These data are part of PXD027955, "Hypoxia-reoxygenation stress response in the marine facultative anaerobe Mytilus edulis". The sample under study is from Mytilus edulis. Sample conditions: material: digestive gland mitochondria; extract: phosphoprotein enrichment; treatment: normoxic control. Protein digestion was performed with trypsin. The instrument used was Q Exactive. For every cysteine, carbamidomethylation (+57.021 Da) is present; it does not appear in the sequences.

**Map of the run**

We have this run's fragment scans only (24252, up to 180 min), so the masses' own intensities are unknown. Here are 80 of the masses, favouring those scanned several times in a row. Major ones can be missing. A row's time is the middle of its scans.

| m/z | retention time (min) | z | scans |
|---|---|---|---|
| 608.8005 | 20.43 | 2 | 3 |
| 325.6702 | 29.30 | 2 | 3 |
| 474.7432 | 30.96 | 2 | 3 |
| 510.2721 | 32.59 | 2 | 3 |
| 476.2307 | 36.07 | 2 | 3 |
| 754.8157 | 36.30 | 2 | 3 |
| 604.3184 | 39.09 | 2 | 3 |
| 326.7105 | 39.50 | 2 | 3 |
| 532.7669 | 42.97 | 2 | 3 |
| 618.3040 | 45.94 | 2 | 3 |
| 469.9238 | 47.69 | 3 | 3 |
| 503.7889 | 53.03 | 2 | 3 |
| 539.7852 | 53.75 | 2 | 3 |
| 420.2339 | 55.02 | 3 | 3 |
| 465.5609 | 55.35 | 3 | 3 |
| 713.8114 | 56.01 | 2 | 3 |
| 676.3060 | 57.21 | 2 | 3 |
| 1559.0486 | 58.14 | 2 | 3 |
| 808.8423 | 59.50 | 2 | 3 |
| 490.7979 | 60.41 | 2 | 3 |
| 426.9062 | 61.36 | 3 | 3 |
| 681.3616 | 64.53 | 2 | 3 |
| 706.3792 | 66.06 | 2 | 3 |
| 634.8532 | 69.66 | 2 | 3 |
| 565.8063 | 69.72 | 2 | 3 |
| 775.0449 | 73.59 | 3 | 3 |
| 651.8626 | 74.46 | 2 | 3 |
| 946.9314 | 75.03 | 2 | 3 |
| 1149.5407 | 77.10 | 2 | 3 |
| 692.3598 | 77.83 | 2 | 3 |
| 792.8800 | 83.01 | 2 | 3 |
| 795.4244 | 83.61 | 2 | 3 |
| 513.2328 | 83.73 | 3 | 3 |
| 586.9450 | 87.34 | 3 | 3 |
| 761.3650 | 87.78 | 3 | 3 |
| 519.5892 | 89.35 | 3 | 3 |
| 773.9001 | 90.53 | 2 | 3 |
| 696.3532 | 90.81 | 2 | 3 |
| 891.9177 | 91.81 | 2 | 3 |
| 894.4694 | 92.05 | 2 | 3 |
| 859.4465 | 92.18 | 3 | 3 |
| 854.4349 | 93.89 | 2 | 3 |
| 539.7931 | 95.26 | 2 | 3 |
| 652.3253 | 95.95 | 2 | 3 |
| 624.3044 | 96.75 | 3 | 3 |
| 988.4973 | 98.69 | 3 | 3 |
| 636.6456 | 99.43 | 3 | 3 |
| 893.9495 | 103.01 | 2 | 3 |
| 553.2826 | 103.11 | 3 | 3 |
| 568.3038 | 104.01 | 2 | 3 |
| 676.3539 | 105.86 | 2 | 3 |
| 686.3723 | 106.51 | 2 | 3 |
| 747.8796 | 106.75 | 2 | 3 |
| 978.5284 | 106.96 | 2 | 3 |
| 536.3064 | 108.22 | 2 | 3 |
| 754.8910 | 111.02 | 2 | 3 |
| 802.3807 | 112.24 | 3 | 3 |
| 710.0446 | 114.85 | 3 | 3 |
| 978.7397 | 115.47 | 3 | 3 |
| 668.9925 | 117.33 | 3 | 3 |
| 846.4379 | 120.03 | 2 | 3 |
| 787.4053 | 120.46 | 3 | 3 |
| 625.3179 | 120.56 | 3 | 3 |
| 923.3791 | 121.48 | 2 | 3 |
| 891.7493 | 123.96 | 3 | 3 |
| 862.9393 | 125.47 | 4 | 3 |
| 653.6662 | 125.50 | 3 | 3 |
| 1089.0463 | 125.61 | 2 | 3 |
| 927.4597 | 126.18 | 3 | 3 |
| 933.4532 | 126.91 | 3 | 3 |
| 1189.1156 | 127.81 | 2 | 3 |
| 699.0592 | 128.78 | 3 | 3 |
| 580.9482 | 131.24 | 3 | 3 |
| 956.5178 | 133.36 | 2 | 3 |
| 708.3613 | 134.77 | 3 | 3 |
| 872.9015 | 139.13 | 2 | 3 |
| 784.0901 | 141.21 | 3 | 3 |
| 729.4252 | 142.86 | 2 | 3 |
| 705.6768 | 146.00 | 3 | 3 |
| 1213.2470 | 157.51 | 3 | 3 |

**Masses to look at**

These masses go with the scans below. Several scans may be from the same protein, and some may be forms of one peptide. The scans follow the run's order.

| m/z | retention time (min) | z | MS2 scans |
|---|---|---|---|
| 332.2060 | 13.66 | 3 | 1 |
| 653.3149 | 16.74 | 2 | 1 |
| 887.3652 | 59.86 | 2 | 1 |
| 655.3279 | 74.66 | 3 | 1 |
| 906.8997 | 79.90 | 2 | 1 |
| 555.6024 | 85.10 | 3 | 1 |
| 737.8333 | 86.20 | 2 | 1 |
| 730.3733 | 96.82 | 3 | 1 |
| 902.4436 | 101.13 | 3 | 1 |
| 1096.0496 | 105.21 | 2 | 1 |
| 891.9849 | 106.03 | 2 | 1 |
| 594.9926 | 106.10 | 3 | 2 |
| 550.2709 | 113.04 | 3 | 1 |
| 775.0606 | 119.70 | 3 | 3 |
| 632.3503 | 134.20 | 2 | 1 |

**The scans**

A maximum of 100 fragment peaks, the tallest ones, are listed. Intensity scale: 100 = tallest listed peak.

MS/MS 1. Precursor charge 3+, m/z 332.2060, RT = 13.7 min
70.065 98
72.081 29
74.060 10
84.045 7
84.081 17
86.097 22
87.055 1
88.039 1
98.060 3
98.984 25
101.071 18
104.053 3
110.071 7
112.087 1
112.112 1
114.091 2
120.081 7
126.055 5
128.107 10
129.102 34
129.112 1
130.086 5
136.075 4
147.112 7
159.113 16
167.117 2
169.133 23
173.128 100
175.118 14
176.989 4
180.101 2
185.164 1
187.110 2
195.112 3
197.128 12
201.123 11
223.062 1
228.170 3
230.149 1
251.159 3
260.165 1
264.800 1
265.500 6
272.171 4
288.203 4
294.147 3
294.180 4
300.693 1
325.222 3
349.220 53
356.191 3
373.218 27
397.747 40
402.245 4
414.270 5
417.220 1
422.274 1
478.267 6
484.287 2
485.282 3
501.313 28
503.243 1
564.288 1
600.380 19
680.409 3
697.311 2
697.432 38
Sequence: TVPPVKPTR (prob. 99%)
Marked peaks: immonium P 70.065, immonium V 72.081, a1 74.060, immonium K-NH3 84.081, immonium R-NH3 112.087, immonium R 129.112, internal PP-CO 167.117, internal VP-CO 169.133, a2 173.128, y1 175.118, y3(2+) 187.110, internal PP 195.112, internal VP 197.128, b2 201.123, internal VK 228.170, y4(2+) 251.159, y7(3+) 265.500, internal VPP 294.180, y5(2+) 300.693, internal PVK 325.222, y6(2+) 349.220, y3-NH3 356.191, y3 373.218, y7(2+) 397.747, internal PPVK 422.274, y4-NH3 484.287, y4 501.313, y5 600.380, y6-NH3 680.409, y6 697.432

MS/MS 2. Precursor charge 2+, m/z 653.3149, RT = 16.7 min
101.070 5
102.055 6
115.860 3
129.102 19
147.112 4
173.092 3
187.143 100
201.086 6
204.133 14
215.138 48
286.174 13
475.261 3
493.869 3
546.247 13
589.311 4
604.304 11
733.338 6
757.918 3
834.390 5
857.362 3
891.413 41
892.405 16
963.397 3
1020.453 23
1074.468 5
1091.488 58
Sequence: TLAEGTEERDGK (prob. 99%)
Marked peaks: immonium E 102.055, y1-H2O 129.102, y1 147.112, internal AE-CO 173.092, a2 187.143, internal AE 201.086, y2 204.133, b2 215.138, b3 286.174, y4 475.261, y10(2+) 546.247, y5 604.304, y6 733.338, y7 834.390, y8 891.413, y9 1020.453, y10-NH3 1074.468, y10 1091.488

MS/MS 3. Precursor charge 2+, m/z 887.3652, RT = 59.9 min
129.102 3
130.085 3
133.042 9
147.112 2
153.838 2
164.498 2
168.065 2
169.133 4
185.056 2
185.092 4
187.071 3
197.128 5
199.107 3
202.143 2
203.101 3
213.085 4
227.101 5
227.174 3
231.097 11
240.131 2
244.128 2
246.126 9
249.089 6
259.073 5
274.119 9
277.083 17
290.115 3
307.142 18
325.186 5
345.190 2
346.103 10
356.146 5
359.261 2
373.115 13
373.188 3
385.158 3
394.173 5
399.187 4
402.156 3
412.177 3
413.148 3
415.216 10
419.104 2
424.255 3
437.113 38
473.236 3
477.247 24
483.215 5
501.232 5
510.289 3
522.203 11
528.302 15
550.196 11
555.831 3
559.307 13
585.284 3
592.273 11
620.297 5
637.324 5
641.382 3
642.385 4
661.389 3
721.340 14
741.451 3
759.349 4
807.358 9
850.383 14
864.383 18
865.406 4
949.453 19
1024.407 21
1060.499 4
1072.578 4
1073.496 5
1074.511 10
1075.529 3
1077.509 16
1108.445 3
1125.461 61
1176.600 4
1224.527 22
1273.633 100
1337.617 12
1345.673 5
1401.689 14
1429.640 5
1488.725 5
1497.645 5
Sequence: M[Oxidation]ECLVTCGSQDGLCK (prob. 99%)
Marked peaks: y1-H2O 129.102, y1-NH3 130.085, immonium C(cam) 133.042, y1 147.112, b2-CH4SO 213.085, a2 249.089, b2-H2O 259.073, b2 277.083, y2-NH3 290.115, y2 307.142, b3-CH4SO 373.115, internal CLV 373.188, b3-H2O 419.104, b3 437.113, y4 477.247, a4 522.203, b4 550.196, y5 592.273, y7 807.358, y8 864.383, y9 1024.407, y10 1125.461, y11 1224.527, y12 1337.617, y13 1497.645

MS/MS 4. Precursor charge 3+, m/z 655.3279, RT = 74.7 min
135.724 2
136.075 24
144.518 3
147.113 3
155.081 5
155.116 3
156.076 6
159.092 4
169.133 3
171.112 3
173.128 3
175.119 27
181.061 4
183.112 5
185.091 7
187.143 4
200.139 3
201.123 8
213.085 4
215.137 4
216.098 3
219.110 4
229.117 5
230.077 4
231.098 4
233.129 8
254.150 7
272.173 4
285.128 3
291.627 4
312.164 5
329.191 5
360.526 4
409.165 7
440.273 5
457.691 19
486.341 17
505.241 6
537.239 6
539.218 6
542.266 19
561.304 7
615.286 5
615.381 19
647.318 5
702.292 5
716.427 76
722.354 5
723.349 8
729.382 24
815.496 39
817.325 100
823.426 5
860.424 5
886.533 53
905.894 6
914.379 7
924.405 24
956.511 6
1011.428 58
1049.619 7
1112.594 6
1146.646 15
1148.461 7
Sequence: no reliable match

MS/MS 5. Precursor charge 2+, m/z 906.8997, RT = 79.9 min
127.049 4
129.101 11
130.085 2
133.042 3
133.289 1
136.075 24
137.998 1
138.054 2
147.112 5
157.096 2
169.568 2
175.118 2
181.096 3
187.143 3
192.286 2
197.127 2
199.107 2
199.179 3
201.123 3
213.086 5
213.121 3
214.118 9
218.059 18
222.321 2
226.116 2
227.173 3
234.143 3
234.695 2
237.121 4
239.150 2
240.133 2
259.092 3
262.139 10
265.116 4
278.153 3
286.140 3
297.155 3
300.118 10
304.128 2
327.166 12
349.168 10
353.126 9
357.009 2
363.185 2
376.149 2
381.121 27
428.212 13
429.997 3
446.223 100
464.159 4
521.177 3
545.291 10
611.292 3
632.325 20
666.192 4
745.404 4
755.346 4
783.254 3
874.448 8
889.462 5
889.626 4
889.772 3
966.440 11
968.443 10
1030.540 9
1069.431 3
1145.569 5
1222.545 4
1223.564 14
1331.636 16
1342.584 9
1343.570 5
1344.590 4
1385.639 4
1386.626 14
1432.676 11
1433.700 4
Sequence: CGYTGEDGVEISVPSDK (prob. 99%)
Marked peaks: y1-H2O 129.101, y1-NH3 130.085, a1 133.042, immonium Y 136.075, y1 147.112, internal GV 157.096, internal VP 197.127, internal IS 201.123, b2 218.059, internal YT-CO 237.121, y2 262.139, internal YT 265.116, internal GVE 286.140, internal PSD 300.118, y3 349.168, a3 353.126, b3 381.121, y4-H2O 428.212, y4 446.223, b4-H2O 464.159, b5-H2O 521.177, y5 545.291, y6 632.325, y7 745.404, b7 783.254, y8 874.448, y10 1030.540, y11 1145.569, y13 1331.636, y14 1432.676

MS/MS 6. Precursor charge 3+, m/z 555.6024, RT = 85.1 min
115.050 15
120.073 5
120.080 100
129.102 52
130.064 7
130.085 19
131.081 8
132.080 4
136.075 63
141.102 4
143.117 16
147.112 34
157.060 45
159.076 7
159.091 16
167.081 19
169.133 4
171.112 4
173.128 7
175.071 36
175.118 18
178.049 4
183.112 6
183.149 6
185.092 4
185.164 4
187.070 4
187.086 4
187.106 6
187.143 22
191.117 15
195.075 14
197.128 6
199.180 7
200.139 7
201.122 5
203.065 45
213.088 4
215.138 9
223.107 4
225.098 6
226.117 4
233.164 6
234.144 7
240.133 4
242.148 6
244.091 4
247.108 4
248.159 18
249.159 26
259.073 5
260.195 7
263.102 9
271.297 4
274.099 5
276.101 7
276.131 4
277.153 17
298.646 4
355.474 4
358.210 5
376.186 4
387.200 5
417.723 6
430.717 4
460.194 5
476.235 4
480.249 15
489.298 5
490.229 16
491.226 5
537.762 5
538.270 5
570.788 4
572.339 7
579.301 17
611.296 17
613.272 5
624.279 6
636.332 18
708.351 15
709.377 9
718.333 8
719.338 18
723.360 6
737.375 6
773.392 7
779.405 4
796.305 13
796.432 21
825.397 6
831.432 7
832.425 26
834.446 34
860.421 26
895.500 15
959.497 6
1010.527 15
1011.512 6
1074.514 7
Sequence: SDAGLFDVSHM[Oxidation]LQTK (prob. 99%)
Marked peaks: immonium F 120.080, y1-H2O 129.102, y1-NH3 130.085, y1 147.112, a2 175.071, b2 203.065, internal AGL 242.148, internal DAG 244.091, y2 248.159, b3 274.099, y3-H2O 358.210, internal LFD 376.186, y6(2+) 387.200, y7(2+) 430.717, y8(2+) 480.249, y4 489.298, internal M[Oxidation]LQT 490.229, y9(2+) 537.762, y5-CH4SO 572.339, y10-CH4SO(2+) 579.301, y10(2+) 611.296, y5 636.332, y13-NH3(2+) 723.360, y6 773.392, y7 860.421, y8 959.497, y9 1074.514

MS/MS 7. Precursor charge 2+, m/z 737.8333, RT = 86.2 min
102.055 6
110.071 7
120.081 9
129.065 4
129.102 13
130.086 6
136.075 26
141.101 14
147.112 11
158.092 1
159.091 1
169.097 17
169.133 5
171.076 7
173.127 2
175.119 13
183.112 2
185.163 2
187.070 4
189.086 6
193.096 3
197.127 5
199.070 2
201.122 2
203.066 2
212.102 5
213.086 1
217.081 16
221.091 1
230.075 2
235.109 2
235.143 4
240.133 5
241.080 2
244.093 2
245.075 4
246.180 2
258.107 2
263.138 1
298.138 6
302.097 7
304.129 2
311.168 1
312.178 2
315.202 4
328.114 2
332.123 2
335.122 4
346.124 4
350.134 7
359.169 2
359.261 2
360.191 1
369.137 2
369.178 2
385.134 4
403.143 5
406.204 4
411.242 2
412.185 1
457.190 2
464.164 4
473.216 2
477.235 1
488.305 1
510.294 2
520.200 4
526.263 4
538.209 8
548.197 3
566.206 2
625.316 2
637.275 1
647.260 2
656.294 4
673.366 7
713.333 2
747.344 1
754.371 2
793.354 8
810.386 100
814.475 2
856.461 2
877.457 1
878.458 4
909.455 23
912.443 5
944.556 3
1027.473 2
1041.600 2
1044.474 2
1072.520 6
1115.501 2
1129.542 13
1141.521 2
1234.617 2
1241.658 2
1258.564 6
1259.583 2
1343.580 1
Sequence: TDEGYVPNFNYR (prob. 99%)
Marked peaks: immonium E 102.055, immonium F 120.081, immonium Y 136.075, y1-NH3 158.092, internal VP-CO 169.133, y1 175.119, internal EG 187.070, a2 189.086, internal GY-CO 193.096, internal VP 197.127, b2-H2O 199.070, internal PN 212.102, b2 217.081, internal GY 221.091, internal YV-CO 235.143, internal DE 245.075, internal YV 263.138, internal DEG 302.097, internal VPN 311.168, b3-H2O 328.114, internal EGY-H2O 332.123, b3 346.124, internal EGY 350.134, internal PNF 359.169, internal YVP 360.191, b4-H2O 385.134, b4 403.143, internal PNFN 473.216, a5 538.209, b5-H2O 548.197, b5 566.206, b6-H2O 647.260, y5 713.333, y6-NH3 793.354, y6 810.386, y7 909.455, y8 1072.520, y9 1129.542, y10 1258.564

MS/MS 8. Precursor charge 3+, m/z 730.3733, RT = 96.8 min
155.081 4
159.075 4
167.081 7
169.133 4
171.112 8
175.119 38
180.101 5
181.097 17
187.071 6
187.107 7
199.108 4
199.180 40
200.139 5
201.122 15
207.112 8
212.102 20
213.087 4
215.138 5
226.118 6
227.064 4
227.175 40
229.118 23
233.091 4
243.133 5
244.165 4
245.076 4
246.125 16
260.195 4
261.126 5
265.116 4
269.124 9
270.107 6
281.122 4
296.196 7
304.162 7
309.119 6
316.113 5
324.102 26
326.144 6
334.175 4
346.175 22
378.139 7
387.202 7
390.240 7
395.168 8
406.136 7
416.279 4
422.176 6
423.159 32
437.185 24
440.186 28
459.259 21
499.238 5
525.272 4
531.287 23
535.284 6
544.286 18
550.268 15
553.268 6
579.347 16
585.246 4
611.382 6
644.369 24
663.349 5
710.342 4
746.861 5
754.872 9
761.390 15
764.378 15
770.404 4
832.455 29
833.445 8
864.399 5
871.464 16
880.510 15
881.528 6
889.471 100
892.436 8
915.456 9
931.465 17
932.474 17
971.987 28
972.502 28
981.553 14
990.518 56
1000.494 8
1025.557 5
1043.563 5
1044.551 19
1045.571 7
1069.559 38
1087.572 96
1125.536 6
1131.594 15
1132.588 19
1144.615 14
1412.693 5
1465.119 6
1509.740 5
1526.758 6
Sequence: ILYCIPNGGNPTGTSLNLER (prob. 99%)
Marked peaks: internal TG 159.075, internal PT-CO 171.112, y1 175.119, internal PT-H2O 181.097, internal PT 199.108, a2 199.180, internal SL 201.122, internal PN 212.102, internal LE-CO 215.138, b2 227.175, internal LE 243.133, internal PNG 269.124, y2 304.162, internal YC 324.102, internal PNGG 326.144, b3 390.240, internal LYC 437.185, internal PNGGN 440.186, y4 531.287, y10-H2O(2+) 535.284, y10(2+) 544.286, b4 550.268, y5 644.369, b5 663.349, y15-H2O(2+) 754.872, y7 832.455, y8-H2O 871.464, y8 889.471, b8 931.465, b8 13C 932.474, y9-H2O 972.502, y9 990.518, y10-H2O 1069.559, y10 1087.572, y14-NH3 1412.693, y15-NH3 1509.740, y15 1526.758

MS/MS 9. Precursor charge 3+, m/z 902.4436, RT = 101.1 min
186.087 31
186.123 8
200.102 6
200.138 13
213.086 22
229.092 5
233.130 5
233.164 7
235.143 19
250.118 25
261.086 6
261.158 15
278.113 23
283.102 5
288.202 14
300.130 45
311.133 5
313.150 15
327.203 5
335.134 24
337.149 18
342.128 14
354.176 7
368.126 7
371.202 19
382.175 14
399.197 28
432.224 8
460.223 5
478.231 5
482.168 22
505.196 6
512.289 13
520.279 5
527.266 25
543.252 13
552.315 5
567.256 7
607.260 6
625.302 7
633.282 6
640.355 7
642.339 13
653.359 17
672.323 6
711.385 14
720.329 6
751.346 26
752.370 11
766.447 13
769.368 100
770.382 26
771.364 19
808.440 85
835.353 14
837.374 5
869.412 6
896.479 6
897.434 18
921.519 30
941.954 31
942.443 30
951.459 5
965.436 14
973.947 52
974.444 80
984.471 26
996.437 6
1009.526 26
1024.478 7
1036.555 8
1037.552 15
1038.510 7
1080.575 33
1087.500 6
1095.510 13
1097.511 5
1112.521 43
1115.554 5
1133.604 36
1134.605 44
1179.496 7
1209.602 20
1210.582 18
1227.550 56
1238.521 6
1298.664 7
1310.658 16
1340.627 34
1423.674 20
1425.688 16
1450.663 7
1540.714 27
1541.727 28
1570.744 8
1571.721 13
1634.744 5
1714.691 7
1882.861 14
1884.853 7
Sequence: ANNVLFVPGSAFM[Oxidation]IDQSQPCSHIR via the M+1 peak (prob. 95%)
Marked peaks: b2 186.087, b3-NH3 283.102, y2 288.202, b3 300.130, internal SQP 313.150, internal NVL 327.203, a4 371.202, b4-NH3 382.175, b4 399.197, b5 512.289, y5 672.323, y6 769.368, y7 897.434, y17-NH3(2+) 965.436, y17(2+) 973.947, y17(2+) 13C 974.444, y8 984.471, y9-NH3 1095.510, y9 1112.521, y10 1227.550, y11 1340.627, y12-CH4SO 1423.674, y13-CH4SO 1570.744, y13 1634.744

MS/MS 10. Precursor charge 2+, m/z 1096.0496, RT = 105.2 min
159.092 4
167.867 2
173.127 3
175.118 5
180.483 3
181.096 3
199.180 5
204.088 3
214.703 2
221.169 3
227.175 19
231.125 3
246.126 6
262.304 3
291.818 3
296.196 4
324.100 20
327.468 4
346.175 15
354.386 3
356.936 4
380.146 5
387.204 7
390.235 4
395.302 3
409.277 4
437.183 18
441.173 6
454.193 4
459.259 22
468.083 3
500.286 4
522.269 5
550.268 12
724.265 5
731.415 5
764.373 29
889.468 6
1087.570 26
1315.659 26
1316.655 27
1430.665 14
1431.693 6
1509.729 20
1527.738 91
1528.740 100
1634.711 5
Sequence: ILYCIPN[Deamidated]GGNPTGTSLNLER via the M+1 peak (prob. 85%)
Marked peaks: y1 175.118, a2 199.180, b2 227.175, internal YC 324.100, b3 390.235, internal LYC 437.183, internal PN[Deamidated]GGN 441.173, a4 522.269, b4 550.268, y15(2+) 764.373, y8 889.468, y10 1087.570, y13 1315.659, y13 13C 1316.655, y15-H2O 1509.729, y15 1527.738, y15 13C 1528.740

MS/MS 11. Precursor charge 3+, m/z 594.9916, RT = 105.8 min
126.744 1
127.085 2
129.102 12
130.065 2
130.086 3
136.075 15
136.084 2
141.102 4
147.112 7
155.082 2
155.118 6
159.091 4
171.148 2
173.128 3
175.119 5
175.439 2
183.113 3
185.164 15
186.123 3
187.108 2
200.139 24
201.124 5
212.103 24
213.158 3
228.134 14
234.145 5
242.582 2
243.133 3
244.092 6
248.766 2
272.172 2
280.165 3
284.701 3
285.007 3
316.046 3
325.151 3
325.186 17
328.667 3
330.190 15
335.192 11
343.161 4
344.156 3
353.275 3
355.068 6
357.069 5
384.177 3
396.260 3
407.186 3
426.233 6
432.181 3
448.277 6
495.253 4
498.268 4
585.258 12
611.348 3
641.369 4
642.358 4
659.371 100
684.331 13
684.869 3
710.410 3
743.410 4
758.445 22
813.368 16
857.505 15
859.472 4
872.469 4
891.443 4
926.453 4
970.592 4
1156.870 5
Sequence: NIDQNVELVVPNLTSK (prob. 99%)
Marked peaks: y1-H2O 129.102, y1-NH3 130.086, y1 147.112, internal LV-CO 185.164, a2 200.139, internal PN 212.103, internal LV 213.158, b2 228.134, y2 234.145, internal EL 243.133, internal DQ 244.092, b3-H2O 325.151, internal PNL 325.186, y6(2+) 330.190, y3 335.192, b3 343.161, internal PNLT 426.233, y4 448.277, b5 585.258, y6 659.371, b6 684.331, y7 758.445, b7 813.368, y8 857.505, b8 926.453, y9 970.592

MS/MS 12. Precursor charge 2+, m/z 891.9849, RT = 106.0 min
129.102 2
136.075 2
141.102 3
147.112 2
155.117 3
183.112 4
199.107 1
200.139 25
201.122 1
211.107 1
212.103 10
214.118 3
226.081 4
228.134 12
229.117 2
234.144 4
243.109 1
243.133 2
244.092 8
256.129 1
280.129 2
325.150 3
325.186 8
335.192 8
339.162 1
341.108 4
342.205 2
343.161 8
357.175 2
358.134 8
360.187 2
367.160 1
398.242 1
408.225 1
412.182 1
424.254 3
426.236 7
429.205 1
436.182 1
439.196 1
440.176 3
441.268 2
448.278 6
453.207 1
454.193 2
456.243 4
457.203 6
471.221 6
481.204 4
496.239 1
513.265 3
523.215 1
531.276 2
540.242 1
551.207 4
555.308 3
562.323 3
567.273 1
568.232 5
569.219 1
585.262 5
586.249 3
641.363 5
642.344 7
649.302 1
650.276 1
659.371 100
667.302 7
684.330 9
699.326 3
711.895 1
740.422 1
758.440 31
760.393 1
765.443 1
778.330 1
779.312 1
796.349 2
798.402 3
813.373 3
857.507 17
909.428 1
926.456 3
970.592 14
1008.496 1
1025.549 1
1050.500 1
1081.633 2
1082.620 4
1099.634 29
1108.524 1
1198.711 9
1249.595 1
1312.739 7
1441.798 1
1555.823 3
The same neutral mass as scan 11, at another charge and at about the same time. Shared peaks include scan 11's y1, y2, y3, y4, y6, y7, y8 and y9.
Sequence: NIDQNVELVVPNLTSK (prob. 99%)
Marked peaks: y1-H2O 129.102, y1 147.112, a2 200.139, internal ID-CO 201.122, b2-NH3 211.107, internal PN 212.103, internal NV 214.118, b2 228.134, internal ID 229.117, y2 234.144, internal QN 243.109, internal EL 243.133, internal DQ 244.092, b3-H2O 325.150, internal PNL 325.186, y3 335.192, b3 343.161, internal IDQ 357.175, internal DQN 358.134, internal VPNL 424.254, internal PNLT 426.236, internal VELV 441.268, y4 448.278, b4-H2O 453.207, b4-NH3 454.193, internal NVEL 456.243, internal DQNV 457.203, b4 471.221, internal PNLTS 513.265, y5 562.323, b5-NH3 568.232, b5 585.262, y6-H2O 641.363, y6-NH3 642.344, y6 659.371, b6-NH3 667.302, b6 684.330, y13-H2O(2+) 711.895, y7 758.440, b7-NH3 796.349, b7 813.373, y8 857.507, b8-NH3 909.428, b8 926.456, y9 970.592, b9-NH3 1008.496, y10-H2O 1081.633, y10 1099.634, y11 1198.711, y12 1312.739, y14 1555.823

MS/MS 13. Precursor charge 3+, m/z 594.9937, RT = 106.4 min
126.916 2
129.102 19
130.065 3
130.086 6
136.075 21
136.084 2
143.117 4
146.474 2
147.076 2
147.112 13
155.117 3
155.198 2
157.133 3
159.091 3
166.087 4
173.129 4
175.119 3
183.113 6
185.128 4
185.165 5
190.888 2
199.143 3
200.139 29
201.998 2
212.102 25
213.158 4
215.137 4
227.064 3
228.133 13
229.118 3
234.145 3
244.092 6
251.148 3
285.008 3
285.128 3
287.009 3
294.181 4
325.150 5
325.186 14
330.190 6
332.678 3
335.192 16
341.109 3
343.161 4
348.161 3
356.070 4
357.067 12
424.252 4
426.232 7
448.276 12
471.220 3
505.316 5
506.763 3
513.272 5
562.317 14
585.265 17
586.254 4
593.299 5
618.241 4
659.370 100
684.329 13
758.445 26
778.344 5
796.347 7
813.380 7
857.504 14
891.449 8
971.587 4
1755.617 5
Same neutral mass as scan 12, in a different charge state and at about the same time. The peaks in common include scan 12's y1, y2, y3, y4, y5, y6, y7 and y8.
Sequence: NIDQNVELVVPNLTSK (prob. 99%)
Marked peaks: y1-H2O 129.102, y1-NH3 130.086, y1 147.112, internal LV-CO 185.165, internal VV 199.143, a2 200.139, internal PN 212.102, internal LV 213.158, internal LT 215.137, b2 228.133, internal ID 229.118, y2 234.145, internal DQ 244.092, b3-H2O 325.150, internal PNL 325.186, y6(2+) 330.190, y3 335.192, b3 343.161, internal VPNL 424.252, internal PNLT 426.232, y4 448.276, b4 471.220, y5 562.317, b5 585.265, y6 659.370, b6 684.329, y7 758.445, b7-NH3 796.347, b7 813.380, y8 857.504

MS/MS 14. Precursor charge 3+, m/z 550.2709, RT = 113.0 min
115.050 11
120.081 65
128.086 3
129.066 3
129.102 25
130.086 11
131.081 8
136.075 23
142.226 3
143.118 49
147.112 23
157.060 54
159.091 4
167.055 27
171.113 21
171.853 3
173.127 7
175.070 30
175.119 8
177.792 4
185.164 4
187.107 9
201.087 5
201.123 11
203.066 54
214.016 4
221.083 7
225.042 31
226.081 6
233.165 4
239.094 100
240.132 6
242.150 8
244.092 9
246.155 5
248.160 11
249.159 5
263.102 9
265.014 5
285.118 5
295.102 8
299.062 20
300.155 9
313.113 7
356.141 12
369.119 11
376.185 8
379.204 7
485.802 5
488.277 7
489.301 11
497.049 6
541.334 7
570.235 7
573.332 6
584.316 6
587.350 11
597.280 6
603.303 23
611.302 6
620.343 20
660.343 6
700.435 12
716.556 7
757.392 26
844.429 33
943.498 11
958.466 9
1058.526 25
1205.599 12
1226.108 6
Compared with scan 6, this peptide measures about 15.99 Da lighter. The peaks in common include scan 6's b2, y1, y2 and y4. Shifted by that mass, divided by the ion's charge: that scan's y5 to 620.343, y6 to 757.392, y6(2+) to 379.204, y7 to 844.429, y8 to 943.498.
Sequence: SDAGLFDVSHMLQTK (prob. 99%)
Marked peaks: immonium F 120.081, y1-H2O 129.102, y1-NH3 130.086, y1 147.112, a2 175.070, b2 203.066, internal AGL 242.150, internal DAG 244.092, y2 248.160, b4-H2O 313.113, internal LFD 376.185, y6(2+) 379.204, y4 489.301, y10(2+) 603.303, y5 620.343, y6 757.392, y7 844.429, y8 943.498, y9 1058.526, y10 1205.599

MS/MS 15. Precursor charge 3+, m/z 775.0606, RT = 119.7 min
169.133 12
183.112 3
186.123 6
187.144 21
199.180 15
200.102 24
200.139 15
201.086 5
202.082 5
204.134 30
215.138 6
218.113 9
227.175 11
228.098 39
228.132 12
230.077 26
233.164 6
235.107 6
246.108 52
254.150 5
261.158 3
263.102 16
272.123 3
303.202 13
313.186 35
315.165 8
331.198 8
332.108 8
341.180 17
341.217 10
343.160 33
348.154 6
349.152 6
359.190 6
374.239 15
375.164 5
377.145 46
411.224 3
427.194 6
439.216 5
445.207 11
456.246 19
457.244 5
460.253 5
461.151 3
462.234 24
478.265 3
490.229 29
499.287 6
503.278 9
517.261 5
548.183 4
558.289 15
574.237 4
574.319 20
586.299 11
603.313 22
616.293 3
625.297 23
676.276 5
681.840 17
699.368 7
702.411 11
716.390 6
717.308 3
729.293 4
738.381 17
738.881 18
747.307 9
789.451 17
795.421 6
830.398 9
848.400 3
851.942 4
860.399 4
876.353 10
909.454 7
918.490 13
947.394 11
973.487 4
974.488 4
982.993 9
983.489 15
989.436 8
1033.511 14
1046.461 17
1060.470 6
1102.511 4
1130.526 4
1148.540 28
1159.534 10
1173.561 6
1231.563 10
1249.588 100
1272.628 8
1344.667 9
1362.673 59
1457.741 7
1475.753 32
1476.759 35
Sequence: unassigned

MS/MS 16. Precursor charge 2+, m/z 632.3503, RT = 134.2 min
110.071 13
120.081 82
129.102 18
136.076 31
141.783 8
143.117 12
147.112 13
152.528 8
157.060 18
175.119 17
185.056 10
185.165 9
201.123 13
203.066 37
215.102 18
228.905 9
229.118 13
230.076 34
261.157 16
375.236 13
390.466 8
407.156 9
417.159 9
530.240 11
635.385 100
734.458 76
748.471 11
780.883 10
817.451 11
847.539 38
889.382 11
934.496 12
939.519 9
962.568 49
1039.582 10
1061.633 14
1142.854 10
Sequence: SDVDLVFLLSR (prob. 99%)
Marked peaks: immonium F 120.081, y1 175.119, b2-H2O 185.056, internal LS 201.123, b2 203.066, internal DV 215.102, internal DL 229.118, internal FL 261.157, y3 375.236, b4 417.159, b5 530.240, y5 635.385, y6 734.458, y7 847.539, y8 962.568, y9 1061.633

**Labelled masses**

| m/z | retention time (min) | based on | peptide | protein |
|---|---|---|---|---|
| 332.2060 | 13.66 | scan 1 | TVPPVKPTR | Uncharacterized protein (A0A8S3VHP3) |
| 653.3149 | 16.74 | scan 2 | TLAEGTEERDGK | Peptidyl-prolyl cis-trans isomerase (A0A8S3SEX5) |
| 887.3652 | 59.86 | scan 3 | M[Oxidation]ECLVTCGSQDGLCK | Kynurenine/alpha-aminoadipate aminotransferase, mitochondrial (A0A8S3RZ12) |
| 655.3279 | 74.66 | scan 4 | unlabelled | - |
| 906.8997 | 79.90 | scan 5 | CGYTGEDGVEISVPSDK | Aminomethyltransferase (A0A8S3QDV7) |
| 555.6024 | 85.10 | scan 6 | SDAGLFDVSHM[Oxidation]LQTK | Aminomethyltransferase (A0A8S3QDV7) |
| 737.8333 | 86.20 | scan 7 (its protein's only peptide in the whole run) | TDEGYVPNFNYR | OcDH (rests on one peptide) |
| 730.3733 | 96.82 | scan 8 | ILYCIPNGGNPTGTSLNLER | Kynurenine/alpha-aminoadipate aminotransferase, mitochondrial (A0A8S3RZ12) |
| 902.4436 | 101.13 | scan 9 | ANNVLFVPGSAFM[Oxidation]IDQSQPCSHIR via the M+1 peak | Kynurenine/alpha-aminoadipate aminotransferase, mitochondrial (A0A8S3RZ12) |
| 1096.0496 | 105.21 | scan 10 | ILYCIPN[Deamidated]GGNPTGTSLNLER via the M+1 peak | Kynurenine/alpha-aminoadipate aminotransferase, mitochondrial (A0A8S3RZ12) |
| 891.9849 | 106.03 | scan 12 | NIDQNVELVVPNLTSK | Uncharacterized protein (A0A8S3VHP3) |
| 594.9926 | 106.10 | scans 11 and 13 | NIDQNVELVVPNLTSK | Uncharacterized protein (A0A8S3VHP3) |
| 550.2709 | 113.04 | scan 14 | SDAGLFDVSHMLQTK | Aminomethyltransferase (A0A8S3QDV7) |
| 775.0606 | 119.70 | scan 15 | unlabelled | - |
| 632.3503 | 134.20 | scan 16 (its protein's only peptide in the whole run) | SDVDLVFLLSR | OAS (A0A8S3SF74) (rests on one peptide) |

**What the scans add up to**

- Scans 1, 11, 12 and 13: 2 peptides of Uncharacterized protein (MEDL_67602, A0A8S3VHP3). These scans cover residues 121-129 and 165-180 of its 225 residues.
- Scans 3, 8, 9 and 10: 3 peptides of Kynurenine/alpha-aminoadipate aminotransferase, mitochondrial (MEDL_25957, A0A8S3RZ12). These scans cover residues 109-123, 193-212 and 375-398 of its 428 residues.
- Scans 5, 6 and 14: 2 peptides of Aminomethyltransferase (MEDL_8693, A0A8S3QDV7). These scans cover residues 72-86 and 221-237 of its 403 residues.